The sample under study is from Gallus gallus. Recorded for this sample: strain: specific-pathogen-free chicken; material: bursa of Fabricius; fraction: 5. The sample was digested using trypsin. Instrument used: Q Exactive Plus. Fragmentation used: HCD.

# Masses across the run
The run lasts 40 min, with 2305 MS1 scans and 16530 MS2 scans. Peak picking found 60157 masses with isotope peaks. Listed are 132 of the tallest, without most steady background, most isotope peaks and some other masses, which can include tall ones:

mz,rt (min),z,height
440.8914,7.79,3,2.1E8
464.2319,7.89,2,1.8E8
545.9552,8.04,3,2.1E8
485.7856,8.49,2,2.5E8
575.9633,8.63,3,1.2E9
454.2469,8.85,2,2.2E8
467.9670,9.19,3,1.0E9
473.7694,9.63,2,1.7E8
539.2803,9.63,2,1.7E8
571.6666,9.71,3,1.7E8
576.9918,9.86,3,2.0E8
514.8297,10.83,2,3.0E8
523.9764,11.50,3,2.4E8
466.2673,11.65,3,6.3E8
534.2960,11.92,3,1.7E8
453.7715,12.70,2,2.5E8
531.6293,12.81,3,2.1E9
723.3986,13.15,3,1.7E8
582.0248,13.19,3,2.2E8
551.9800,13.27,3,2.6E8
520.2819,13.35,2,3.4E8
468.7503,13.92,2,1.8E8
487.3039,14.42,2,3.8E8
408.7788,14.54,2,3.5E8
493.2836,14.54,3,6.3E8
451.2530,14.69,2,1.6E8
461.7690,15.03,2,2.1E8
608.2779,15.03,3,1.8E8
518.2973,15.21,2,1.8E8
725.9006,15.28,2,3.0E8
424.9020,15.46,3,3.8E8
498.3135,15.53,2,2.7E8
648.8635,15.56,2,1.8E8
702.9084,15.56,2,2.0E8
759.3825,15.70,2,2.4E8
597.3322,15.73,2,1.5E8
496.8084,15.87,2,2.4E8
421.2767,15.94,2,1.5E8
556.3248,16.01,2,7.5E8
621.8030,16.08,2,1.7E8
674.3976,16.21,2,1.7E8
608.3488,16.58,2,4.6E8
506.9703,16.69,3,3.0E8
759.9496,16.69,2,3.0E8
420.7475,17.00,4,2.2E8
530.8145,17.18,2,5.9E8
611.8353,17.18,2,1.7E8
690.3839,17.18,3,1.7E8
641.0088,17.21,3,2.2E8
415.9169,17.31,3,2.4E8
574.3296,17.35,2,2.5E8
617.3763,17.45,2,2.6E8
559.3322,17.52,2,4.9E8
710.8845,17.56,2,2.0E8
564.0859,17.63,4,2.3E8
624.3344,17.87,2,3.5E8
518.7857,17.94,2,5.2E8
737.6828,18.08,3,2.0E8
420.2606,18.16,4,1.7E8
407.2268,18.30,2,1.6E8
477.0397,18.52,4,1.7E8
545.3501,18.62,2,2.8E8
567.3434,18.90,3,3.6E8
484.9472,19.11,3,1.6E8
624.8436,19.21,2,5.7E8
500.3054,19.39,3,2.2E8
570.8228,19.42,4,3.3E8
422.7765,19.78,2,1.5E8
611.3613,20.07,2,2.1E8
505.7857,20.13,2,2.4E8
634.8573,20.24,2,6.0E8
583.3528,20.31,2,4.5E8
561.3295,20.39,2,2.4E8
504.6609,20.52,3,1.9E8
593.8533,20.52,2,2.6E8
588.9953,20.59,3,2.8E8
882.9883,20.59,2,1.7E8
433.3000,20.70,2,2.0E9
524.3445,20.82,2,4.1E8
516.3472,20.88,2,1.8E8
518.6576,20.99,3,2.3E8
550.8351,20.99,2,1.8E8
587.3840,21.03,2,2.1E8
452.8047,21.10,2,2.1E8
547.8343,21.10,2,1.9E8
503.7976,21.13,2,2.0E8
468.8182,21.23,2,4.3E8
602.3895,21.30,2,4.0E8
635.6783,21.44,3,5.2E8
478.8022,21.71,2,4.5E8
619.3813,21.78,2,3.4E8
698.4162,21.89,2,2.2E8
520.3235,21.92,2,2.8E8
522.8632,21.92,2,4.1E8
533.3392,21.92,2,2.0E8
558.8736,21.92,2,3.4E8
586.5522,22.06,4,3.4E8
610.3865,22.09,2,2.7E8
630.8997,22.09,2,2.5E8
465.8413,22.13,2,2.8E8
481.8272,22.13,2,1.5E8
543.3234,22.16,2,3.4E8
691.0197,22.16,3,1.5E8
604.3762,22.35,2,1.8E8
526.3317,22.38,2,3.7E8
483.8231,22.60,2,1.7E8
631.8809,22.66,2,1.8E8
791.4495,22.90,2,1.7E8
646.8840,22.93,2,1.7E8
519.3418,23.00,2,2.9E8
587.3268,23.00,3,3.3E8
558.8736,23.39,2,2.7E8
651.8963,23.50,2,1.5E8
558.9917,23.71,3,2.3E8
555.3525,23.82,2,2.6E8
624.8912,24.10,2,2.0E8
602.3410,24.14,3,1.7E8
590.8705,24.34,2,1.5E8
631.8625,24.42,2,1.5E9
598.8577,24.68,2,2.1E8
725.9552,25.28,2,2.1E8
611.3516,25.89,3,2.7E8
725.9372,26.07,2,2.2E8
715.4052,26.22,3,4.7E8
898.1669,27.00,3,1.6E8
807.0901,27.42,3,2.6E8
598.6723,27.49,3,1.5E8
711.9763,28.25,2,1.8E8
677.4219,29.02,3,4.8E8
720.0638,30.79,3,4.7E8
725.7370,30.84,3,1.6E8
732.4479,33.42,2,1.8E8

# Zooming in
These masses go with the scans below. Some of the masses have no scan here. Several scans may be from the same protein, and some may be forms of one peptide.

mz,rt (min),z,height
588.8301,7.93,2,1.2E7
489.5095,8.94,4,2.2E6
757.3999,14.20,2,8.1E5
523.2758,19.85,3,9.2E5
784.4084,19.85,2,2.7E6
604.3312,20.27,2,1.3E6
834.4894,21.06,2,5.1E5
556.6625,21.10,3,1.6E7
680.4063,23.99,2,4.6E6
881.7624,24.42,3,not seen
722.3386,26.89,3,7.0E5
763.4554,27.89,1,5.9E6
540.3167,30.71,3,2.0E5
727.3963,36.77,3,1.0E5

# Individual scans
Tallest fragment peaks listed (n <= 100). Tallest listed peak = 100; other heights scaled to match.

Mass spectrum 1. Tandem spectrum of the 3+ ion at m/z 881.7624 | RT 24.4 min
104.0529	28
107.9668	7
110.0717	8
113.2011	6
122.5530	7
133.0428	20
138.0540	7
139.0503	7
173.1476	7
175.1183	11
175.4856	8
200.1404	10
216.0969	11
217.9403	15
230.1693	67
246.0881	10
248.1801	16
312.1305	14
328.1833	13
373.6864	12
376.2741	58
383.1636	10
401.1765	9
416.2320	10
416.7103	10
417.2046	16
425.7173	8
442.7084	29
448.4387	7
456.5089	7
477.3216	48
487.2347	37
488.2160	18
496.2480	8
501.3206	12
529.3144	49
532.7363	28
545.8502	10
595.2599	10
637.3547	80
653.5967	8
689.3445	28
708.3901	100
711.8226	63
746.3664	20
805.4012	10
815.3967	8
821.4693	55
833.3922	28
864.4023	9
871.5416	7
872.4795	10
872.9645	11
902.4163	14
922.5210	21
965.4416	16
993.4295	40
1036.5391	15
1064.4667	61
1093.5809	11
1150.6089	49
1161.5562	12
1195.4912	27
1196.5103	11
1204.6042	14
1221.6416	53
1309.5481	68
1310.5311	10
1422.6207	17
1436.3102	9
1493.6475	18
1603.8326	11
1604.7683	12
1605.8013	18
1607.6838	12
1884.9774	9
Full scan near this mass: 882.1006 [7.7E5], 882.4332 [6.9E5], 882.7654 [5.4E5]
Marked peaks:
104.0529 Imm-M
133.0428 Imm-C(cam)
216.0969 NT internal
230.1693 tag ion
246.0881 MN internal
376.2741 y1
416.2320 b2
477.3216 y2
501.3206 a3
529.3144 b3
637.3547 y3
689.3445 b4
708.3901 y4
746.3664 b5
805.4012 a6
815.3967 b6-H2O
821.4693 y5
833.3922 b6
922.5210 y6
993.4295 b7
1064.4667 b8
1093.5809 y8
1150.6089 y9
1195.4912 b9
1204.6042 y10-NH3
1221.6416 y10
1309.5481 b10
1422.6207 b11
Interpretation: [TMT6plex]-EGIC[Carbamidomethyl]GSC[Carbamidomethyl]AMNIAGGNTLAC[Carbamidomethyl]TK[TMT6plex] [99%]
From: Succinate dehydrogenase [ubiquinone] iron-sulfur subunit, mitochondrial (SDHB, Q9YHT2)

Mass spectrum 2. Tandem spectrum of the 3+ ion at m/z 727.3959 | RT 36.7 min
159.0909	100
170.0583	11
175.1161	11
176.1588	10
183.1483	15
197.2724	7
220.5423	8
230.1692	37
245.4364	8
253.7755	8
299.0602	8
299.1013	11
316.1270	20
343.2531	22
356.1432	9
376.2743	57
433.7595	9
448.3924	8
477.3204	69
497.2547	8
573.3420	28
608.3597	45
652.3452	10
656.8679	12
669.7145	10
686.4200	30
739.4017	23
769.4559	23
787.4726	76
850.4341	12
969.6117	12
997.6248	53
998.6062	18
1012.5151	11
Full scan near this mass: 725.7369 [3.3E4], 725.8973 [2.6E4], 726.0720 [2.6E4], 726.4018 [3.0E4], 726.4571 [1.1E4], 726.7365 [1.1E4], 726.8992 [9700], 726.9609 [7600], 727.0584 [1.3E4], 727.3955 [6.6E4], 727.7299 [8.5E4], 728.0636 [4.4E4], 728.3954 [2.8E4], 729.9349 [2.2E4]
Marked peaks:
159.0909 Imm-W
230.1692 tag ion
316.1270 WE internal
343.2531 b1
376.2743 y1
477.3204 y2
573.3420 b3
608.3597 y3
686.4200 b4
739.4017 y4
769.4559 b5-H2O
787.4726 b5
850.4341 y5-H2O
Interpretation: [TMT6plex]-ITEITPLWEEMMTK[TMT6plex] [99%]
From: WDFY family member 4 (WDFY4, A0A8V0Z5Y1)

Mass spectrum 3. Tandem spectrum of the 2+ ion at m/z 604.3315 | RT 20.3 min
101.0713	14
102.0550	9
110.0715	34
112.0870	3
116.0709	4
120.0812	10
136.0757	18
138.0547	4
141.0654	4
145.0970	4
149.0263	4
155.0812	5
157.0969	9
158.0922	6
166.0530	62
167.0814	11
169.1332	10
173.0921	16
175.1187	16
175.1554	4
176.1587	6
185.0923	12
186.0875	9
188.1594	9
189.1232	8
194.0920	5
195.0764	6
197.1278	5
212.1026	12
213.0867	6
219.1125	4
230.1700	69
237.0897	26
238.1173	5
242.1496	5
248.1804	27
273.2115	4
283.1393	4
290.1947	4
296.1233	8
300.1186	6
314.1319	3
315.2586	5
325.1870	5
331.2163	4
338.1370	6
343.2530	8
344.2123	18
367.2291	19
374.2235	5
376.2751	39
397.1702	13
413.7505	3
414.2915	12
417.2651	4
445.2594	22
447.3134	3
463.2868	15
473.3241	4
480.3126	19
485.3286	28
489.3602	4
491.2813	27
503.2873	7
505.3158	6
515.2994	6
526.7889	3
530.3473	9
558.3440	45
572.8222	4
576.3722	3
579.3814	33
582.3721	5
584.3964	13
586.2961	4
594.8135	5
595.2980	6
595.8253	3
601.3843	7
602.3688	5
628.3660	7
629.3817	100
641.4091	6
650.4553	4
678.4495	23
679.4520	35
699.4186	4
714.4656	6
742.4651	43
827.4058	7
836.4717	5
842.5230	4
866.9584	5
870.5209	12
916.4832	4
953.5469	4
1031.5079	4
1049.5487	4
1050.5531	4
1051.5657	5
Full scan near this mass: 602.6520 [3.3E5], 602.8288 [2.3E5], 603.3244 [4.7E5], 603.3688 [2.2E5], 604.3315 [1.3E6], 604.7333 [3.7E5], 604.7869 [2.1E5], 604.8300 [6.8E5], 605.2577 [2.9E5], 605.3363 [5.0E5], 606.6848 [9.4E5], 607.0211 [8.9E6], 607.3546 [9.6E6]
Marked peaks:
101.0713 Imm-Q
102.0550 y1-CH4SO
166.0530 y1
173.0921 y2-CH4SO
230.1700 tag ion
237.0897 y2
338.1370 y3
374.2235 b2
417.2651 a3
445.2594 b3
530.3473 a4
558.3440 b4
601.3843 a5
629.3817 b5
714.4656 a6
742.4651 b6
842.5230 a7
870.5209 b7
Interpretation: [TMT6plex]-GSALALQTAM[Oxidation] [99%]
From: WDFY family member 4 (WDFY4, A0A8V0Z5Y1)

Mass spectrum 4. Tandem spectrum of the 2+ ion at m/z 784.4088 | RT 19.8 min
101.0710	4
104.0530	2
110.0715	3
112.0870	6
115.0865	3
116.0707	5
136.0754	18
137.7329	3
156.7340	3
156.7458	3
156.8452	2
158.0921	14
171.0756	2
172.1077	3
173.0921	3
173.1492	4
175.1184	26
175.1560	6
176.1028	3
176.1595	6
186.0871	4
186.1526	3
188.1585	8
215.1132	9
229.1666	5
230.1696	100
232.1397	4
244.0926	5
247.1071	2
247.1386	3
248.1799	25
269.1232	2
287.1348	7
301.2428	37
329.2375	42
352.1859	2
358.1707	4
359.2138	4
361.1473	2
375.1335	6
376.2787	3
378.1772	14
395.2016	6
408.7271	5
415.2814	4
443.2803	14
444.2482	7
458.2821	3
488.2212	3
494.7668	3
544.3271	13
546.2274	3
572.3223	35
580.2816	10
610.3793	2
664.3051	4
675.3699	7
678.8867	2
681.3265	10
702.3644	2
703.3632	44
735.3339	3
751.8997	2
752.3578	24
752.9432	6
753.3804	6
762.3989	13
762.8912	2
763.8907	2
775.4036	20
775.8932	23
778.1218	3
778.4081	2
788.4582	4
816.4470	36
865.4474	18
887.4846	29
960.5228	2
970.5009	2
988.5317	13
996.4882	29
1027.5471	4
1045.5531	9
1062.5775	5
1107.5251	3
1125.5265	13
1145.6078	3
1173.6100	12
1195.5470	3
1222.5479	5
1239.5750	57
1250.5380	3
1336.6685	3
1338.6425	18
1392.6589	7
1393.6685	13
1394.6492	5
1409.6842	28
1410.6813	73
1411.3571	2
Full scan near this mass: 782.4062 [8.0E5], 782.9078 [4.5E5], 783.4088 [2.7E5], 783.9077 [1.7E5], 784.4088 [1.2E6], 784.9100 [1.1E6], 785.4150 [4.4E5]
Marked peaks:
101.0710 Imm-Q
104.0530 Imm-M
112.0870 Imm-R-NH3
136.0754 Imm-Y
158.0921 y1-NH3
173.0921 AT internal
175.1184 y1
186.0871 GQ internal
215.1132 y2-NH3
230.1696 tag ion
232.1397 y2
244.0926 NE internal
269.1232 TGQ-H2O internal
287.1348 TGQ internal
301.2428 a1
329.2375 b1
358.1707 ATGQ internal
375.1335 NEM internal
378.1772 y3-NH3
395.2016 y3
415.2814 a2
443.2803 b2
544.3271 a3
572.3223 b3
580.2816 y5
664.3051 y6-NH3
675.3699 a4
681.3265 y6
703.3632 b4
735.3339 y7-NH3
775.4036 precursor-H2O^2
775.8932 precursor-NH3^2
816.4470 b5
865.4474 y8
887.4846 b6
988.5317 b7
996.4882 y9
1027.5471 b8-H2O
1045.5531 b8
1107.5251 y10-H2O
1125.5265 y10
1145.6078 a9
1173.6100 b9
1222.5479 y11-NH3
1239.5750 y11
1336.6685 b10
Interpretation: [TMT6plex]-VNEMIATGQYGR [99%]
From: Large ribosomal subunit protein bL21m (MRPL21, A0A8V0ZYL7)

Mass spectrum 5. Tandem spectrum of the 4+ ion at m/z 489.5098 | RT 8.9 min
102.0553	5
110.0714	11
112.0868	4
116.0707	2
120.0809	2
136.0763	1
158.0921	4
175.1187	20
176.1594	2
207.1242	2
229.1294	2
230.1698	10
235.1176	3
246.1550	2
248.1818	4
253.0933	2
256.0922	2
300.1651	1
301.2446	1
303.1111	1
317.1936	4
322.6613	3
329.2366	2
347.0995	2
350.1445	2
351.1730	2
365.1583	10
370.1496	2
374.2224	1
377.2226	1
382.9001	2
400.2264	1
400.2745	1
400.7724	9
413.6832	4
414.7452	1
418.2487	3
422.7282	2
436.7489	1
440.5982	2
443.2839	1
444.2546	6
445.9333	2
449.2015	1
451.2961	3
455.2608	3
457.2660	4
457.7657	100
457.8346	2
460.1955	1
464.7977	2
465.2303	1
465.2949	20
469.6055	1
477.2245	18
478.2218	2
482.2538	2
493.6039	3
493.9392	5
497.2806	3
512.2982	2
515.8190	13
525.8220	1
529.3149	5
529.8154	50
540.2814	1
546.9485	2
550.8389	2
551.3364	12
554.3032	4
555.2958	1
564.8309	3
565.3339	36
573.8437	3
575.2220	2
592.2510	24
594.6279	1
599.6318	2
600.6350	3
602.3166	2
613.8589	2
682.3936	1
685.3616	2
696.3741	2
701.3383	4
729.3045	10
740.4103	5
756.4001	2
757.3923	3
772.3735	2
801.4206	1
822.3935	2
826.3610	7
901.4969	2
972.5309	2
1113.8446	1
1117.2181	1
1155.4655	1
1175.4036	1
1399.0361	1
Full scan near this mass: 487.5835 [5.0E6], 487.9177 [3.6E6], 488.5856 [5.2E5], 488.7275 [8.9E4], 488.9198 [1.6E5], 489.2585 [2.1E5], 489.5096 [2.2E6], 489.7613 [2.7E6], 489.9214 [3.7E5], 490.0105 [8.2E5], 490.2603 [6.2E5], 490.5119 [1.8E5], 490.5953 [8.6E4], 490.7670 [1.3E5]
Marked peaks:
102.0553 Imm-E
110.0714 Imm-H
112.0868 Imm-R-NH3
158.0921 y1-NH3
175.1187 y1
207.1242 PH-CO internal
229.1294 y2-NH3
230.1698 tag ion
235.1176 PH internal
246.1550 y2
253.0933 HD internal
300.1651 y3-NH3
301.2446 a1
303.1111 C[Carbamidomethyl]AA internal
317.1936 y3
329.2366 b1
347.0995 DC[Carbamidomethyl]A internal
350.1445 PHD internal
365.1583 y6^2
400.7724 b3^2
413.6832 y7^2
443.2839 b2
449.2015 y8^2
455.2608 b8^3
460.1955 y4-NH3
465.2949 b4^2
477.2245 y4
493.6039 b9^3
529.8154 b5^2
546.9485 b10^3
565.3339 b6^2
575.2220 y5-NH3
592.2510 y5
613.8589 b7^2
682.3936 b8^2
729.3045 y6
826.3610 y7
Interpretation: [TMT6plex]-VNK[TMT6plex]EEAPHDC[Carbamidomethyl]AAR [99%]
From: m7GpppN-mRNA hydrolase (DCP2, A0A8V0XZ75)

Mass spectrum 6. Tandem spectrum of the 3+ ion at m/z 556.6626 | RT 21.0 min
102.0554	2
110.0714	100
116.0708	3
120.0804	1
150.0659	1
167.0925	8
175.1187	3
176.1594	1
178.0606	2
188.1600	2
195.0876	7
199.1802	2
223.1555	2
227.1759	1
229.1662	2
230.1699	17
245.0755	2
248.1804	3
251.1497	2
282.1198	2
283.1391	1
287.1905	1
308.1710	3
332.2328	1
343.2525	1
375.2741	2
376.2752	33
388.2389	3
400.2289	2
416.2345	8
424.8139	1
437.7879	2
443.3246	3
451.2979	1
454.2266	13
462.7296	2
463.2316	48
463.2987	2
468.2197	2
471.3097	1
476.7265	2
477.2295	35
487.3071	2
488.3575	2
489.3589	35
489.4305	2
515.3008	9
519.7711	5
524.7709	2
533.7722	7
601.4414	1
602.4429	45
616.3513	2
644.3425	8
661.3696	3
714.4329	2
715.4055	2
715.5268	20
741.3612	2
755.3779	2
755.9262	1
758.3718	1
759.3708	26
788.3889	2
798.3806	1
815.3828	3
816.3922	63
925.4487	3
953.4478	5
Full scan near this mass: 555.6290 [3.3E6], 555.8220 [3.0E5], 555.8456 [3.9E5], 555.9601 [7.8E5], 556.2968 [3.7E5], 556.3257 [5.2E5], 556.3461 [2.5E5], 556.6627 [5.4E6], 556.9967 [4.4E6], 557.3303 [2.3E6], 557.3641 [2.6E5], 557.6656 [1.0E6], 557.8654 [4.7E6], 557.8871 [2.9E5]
Marked peaks:
102.0554 Imm-E
110.0714 Imm-H
167.0925 GH-CO internal
195.0876 GH internal
199.1802 LL-CO internal
223.1555 HL-CO internal
227.1759 LL internal
230.1699 tag ion
245.0755 ED internal
251.1497 HL internal
287.1905 b1
308.1710 GHL internal
376.2752 y1
388.2389 a2
416.2345 b2
468.2197 b7-H2O^2
477.2295 b7^2
487.3071 a3
489.3589 y2
515.3008 b3
524.7709 b8-H2O^2
533.7722 b8^2
602.4429 y3
616.3513 a4
644.3425 b4
715.5268 y4
741.3612 b5-H2O
759.3708 b5
798.3806 b6-H2O
816.3922 b6
953.4478 b7
Interpretation: [TMT6plex]-GEVEDGHLLLK[TMT6plex] [99%]
From: WDFY family member 4 (WDFY4, A0A8V0Z5Y1)

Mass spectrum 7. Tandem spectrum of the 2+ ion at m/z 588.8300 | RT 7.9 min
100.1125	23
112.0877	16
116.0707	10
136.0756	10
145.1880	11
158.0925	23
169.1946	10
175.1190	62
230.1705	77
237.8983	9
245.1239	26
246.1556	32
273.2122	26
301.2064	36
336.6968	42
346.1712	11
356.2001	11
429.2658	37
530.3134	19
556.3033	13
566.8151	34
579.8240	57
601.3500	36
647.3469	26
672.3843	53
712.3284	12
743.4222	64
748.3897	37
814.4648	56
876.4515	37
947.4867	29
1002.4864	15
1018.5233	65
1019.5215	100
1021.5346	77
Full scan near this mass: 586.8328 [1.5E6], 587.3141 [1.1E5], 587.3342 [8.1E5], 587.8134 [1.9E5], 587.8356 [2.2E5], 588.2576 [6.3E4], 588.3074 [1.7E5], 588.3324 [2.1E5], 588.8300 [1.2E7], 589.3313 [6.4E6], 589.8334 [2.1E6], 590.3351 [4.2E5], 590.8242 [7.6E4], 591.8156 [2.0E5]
Marked peaks:
112.0877 Imm-R-NH3
158.0925 y1-NH3
175.1190 y1
230.1705 tag ion
245.1239 y2-NH3
273.2122 a1
301.2064 b1
346.1712 y3-NH3
429.2658 b2
530.3134 b3
579.8240 precursor-H2O^2
601.3500 b4
647.3469 y7
672.3843 b5
743.4222 b6
748.3897 y8
814.4648 b7
876.4515 y9
Interpretation: [TMT6plex]-AQTAAAATSR [99%]
From: Succinate dehydrogenase [ubiquinone] iron-sulfur subunit, mitochondrial (SDHB, Q9YHT2)

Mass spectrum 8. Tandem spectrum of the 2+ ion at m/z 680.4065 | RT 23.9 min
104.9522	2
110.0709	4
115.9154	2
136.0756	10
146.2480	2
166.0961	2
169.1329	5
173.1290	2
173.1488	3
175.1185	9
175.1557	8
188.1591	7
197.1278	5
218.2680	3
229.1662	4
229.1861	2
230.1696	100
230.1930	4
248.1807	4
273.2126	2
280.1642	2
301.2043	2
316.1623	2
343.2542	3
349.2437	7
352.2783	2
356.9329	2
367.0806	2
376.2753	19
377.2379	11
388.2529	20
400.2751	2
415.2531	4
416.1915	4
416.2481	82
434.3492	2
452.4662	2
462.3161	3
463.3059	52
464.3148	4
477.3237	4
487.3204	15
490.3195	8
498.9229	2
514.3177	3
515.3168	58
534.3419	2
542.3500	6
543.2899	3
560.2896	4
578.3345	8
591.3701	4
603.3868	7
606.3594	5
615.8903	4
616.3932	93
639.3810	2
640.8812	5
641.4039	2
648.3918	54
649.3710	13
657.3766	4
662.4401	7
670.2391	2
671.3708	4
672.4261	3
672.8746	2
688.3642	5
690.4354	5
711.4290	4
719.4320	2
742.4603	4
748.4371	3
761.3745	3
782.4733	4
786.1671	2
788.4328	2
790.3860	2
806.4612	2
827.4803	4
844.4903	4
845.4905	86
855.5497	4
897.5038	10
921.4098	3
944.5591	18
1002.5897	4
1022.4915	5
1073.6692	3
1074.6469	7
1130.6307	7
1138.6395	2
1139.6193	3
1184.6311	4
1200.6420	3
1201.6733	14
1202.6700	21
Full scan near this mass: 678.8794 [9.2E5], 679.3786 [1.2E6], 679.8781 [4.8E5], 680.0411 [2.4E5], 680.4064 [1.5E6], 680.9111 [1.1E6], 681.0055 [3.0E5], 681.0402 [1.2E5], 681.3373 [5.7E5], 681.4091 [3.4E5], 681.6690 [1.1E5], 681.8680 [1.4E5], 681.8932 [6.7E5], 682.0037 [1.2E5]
Marked peaks:
169.1329 VP-CO internal
197.1278 VP internal
230.1696 tag ion
376.2753 y1
388.2529 a1
416.2481 b1
463.3059 y2
487.3204 a2
515.3168 b2
578.3345 y3
649.3710 y4
748.4371 y5
782.4733 b5
827.4803 y6-H2O
845.4905 y6
897.5038 b6
944.5591 y7
Interpretation: [TMT6plex]-WVPVADSK[TMT6plex] [99%]
From: BAF chromatin remodeling complex subunit BCL7B (BCL7B, A0A8V1AIU5)

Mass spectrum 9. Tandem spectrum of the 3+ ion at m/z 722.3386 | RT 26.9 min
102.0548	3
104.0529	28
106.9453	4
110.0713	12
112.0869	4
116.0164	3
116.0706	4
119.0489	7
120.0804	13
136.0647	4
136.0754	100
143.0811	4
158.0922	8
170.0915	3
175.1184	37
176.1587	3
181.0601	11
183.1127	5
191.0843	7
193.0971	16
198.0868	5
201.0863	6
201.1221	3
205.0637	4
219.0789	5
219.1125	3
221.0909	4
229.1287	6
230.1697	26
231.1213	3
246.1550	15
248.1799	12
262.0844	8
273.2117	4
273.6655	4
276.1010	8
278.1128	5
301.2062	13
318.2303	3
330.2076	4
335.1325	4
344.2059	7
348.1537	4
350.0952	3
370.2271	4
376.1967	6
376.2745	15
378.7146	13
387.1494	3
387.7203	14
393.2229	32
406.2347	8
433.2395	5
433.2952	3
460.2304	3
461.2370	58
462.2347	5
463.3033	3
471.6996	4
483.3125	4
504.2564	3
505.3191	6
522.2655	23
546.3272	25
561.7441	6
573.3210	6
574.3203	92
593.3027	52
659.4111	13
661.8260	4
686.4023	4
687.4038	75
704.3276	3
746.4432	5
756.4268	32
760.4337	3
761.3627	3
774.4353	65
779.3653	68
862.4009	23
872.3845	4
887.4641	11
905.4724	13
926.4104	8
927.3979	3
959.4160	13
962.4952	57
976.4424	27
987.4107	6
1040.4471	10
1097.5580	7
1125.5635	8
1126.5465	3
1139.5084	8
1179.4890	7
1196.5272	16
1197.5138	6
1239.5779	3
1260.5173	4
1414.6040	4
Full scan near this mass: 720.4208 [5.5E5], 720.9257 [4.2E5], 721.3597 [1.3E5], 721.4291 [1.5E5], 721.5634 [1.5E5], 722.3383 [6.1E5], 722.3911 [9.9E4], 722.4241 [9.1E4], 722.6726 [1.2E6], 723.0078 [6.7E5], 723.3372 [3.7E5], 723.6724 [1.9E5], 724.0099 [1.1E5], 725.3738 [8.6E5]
Marked peaks:
102.0548 Imm-E
104.0529 Imm-M
112.0869 Imm-R-NH3
120.0804 Imm-F
136.0754 Imm-Y
158.0922 y1-NH3
175.1184 y1
183.1127 IS-H2O internal
191.0843 SM-CO internal
193.0971 GY-CO internal
201.0863 EA internal
201.1221 IS internal
205.0637 M[Oxidation]G internal
219.0789 SM internal
219.1125 FA internal
221.0909 GY internal
229.1287 y2-NH3
230.1697 tag ion
246.1550 y2
262.0844 NM[Oxidation] internal
273.2117 a1
276.1010 SMG internal
278.1128 YN internal
301.2062 b1
335.1325 GYN internal
348.1537 AEF internal
376.1967 y3-NH3
387.1494 GEAE internal
393.2229 y3
433.2395 a2
461.2370 b2
504.2564 y4-H2O
522.2655 y4
546.3272 a3
574.3203 b3
593.3027 y5
659.4111 a4
687.4038 b4
704.3276 y6-H2O
746.4432 a5
756.4268 b5-H2O
761.3627 y7-H2O
774.4353 b5
779.3653 y7
862.4009 y8-CH4SO
887.4641 b6-H2O
905.4724 b6
962.4952 b7
976.4424 y9-CH4SO
1040.4471 y9
1097.5580 a8
1125.5635 b8
1139.5084 y10-CH4SO
1196.5272 y11-CH4SO
1260.5173 y11
1414.6040 y13-CH4SO
Interpretation: [TMT6plex]-AC[Carbamidomethyl]LISMGYNM[Oxidation]GEAEFAR [99%]
From: Isoform 2 of Alpha-actinin-1 (ACTN1, P05094-2) (or a close relative)

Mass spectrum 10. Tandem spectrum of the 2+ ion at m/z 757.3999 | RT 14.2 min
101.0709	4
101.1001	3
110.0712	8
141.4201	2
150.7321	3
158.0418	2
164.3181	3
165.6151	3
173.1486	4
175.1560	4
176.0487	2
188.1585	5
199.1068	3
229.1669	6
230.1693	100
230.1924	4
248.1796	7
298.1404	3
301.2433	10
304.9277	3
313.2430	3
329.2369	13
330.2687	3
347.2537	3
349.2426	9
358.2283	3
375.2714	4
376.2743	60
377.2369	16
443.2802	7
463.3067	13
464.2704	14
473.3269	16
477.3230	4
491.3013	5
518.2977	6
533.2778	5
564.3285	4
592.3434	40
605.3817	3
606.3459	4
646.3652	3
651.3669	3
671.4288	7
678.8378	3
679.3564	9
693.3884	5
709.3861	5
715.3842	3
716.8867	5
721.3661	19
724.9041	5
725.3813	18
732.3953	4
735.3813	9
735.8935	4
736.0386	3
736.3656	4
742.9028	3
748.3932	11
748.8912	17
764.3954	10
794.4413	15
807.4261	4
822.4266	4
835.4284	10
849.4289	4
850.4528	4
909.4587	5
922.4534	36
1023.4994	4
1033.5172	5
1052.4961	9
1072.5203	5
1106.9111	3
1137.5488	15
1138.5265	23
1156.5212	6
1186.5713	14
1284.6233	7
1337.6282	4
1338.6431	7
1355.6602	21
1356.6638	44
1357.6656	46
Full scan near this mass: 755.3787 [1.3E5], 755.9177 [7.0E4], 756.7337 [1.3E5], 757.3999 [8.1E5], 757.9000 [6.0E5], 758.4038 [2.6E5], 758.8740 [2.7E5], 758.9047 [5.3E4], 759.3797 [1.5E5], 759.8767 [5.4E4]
Marked peaks:
101.0709 Imm-Q
230.1693 tag ion
349.2426 a1
376.2743 y1
377.2369 b1
464.2704 b2
491.3013 y2
564.3285 a3
592.3434 y3
651.3669 a4
679.3564 b4
732.3953 b5-H2O
748.3932 precursor-H2O^2
748.8912 precursor-NH3^2
764.3954 y5
807.4261 b6
835.4284 y6
922.4534 b7
1023.4994 b8
1033.5172 y8-NH3
1137.5488 y9
1138.5265 b9
Interpretation: [TMT6plex]-FSQSAGDTDK[TMT6plex] [99%]
From: Transcription initiation factor TFIID subunit (TAF1, A0A8V0YZ12)

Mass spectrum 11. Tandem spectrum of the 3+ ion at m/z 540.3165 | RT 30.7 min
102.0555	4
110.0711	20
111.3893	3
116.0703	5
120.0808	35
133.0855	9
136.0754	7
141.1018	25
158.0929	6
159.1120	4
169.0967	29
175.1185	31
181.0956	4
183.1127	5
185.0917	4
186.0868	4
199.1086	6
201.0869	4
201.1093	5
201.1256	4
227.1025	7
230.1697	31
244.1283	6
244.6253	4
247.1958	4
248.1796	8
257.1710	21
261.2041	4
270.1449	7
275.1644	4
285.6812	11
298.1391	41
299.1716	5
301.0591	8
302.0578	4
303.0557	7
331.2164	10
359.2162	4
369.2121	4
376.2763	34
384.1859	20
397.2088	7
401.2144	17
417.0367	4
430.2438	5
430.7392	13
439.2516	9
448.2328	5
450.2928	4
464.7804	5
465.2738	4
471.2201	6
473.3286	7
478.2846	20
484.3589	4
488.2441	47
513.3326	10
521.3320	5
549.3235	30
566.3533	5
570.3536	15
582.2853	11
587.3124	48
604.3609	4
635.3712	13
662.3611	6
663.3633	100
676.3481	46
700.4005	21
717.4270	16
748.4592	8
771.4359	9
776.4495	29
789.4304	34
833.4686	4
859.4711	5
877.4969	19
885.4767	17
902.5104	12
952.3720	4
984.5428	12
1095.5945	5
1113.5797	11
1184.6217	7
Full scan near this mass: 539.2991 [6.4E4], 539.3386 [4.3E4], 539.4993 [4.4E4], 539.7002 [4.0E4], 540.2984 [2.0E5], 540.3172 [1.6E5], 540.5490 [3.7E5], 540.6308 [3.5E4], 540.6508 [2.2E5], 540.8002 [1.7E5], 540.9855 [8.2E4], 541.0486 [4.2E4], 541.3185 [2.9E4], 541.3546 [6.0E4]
Marked peaks:
110.0711 Imm-H
120.0808 Imm-F
230.1697 tag ion
257.1710 y2^2
285.6812 y3^2
359.2162 y4^2
376.2763 y1
448.2328 b1
513.3326 y2
570.3536 y3
676.3481 b3
700.4005 y4-NH3
717.4270 y4
771.4359 b4-H2O
789.4304 b4
902.5104 b5
Interpretation: [TMT6plex]-W[Dioxidation]IDLIFGHK[TMT6plex] [90%]
From: WDFY family member 4 (WDFY4, A0A8V0Z5Y1)

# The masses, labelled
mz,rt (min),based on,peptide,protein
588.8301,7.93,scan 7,[TMT6plex]-AQTAAAATSR,SDHB
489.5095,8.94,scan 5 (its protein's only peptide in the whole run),[TMT6plex]-VNK[TMT6plex]EEAPHDC[Carbamidomethyl]AAR,DCP2 (rests on one peptide)
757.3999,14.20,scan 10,[TMT6plex]-FSQSAGDTDK[TMT6plex],TAF1
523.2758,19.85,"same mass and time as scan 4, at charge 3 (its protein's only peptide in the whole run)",[TMT6plex]-VNEMIATGQYGR,MRPL21 (rests on one peptide)
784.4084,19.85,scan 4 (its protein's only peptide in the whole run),[TMT6plex]-VNEMIATGQYGR,MRPL21 (rests on one peptide)
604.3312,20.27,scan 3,[TMT6plex]-GSALALQTAM[Oxidation],WDFY4
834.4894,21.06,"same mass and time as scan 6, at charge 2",[TMT6plex]-GEVEDGHLLLK[TMT6plex],WDFY4
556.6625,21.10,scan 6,[TMT6plex]-GEVEDGHLLLK[TMT6plex],WDFY4
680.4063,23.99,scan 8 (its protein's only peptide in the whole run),[TMT6plex]-WVPVADSK[TMT6plex],BCL7B (rests on one peptide)
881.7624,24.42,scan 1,[TMT6plex]-EGIC[Carbamidomethyl]GSC[Carbamidomethyl]AMNIAGGNTLAC[Carbamidomethyl]TK[TMT6plex],SDHB
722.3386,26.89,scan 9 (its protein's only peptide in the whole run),[TMT6plex]-AC[Carbamidomethyl]LISMGYNM[Oxidation]GEAEFAR,ACTN1 (or a close relative) (rests on one peptide)
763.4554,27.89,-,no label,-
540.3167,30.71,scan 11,[TMT6plex]-W[Dioxidation]IDLIFGHK[TMT6plex],WDFY4
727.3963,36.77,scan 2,[TMT6plex]-ITEITPLWEEMMTK[TMT6plex],WDFY4

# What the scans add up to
- Scans 1 and 7: 2 peptides of Succinate dehydrogenase [ubiquinone] iron-sulfur subunit, mitochondrial (SDHB, Q9YHT2). These scans cover residues 39-48 and 105-125 of its 290 residues.
- Scans 2, 3, 6 and 11: 4 peptides of WDFY family member 4 (WDFY4, A0A8V0Z5Y1). These scans cover residues 140-150, 1006-1015, 2171-2184 and 2770-2778 of its 3191 residues.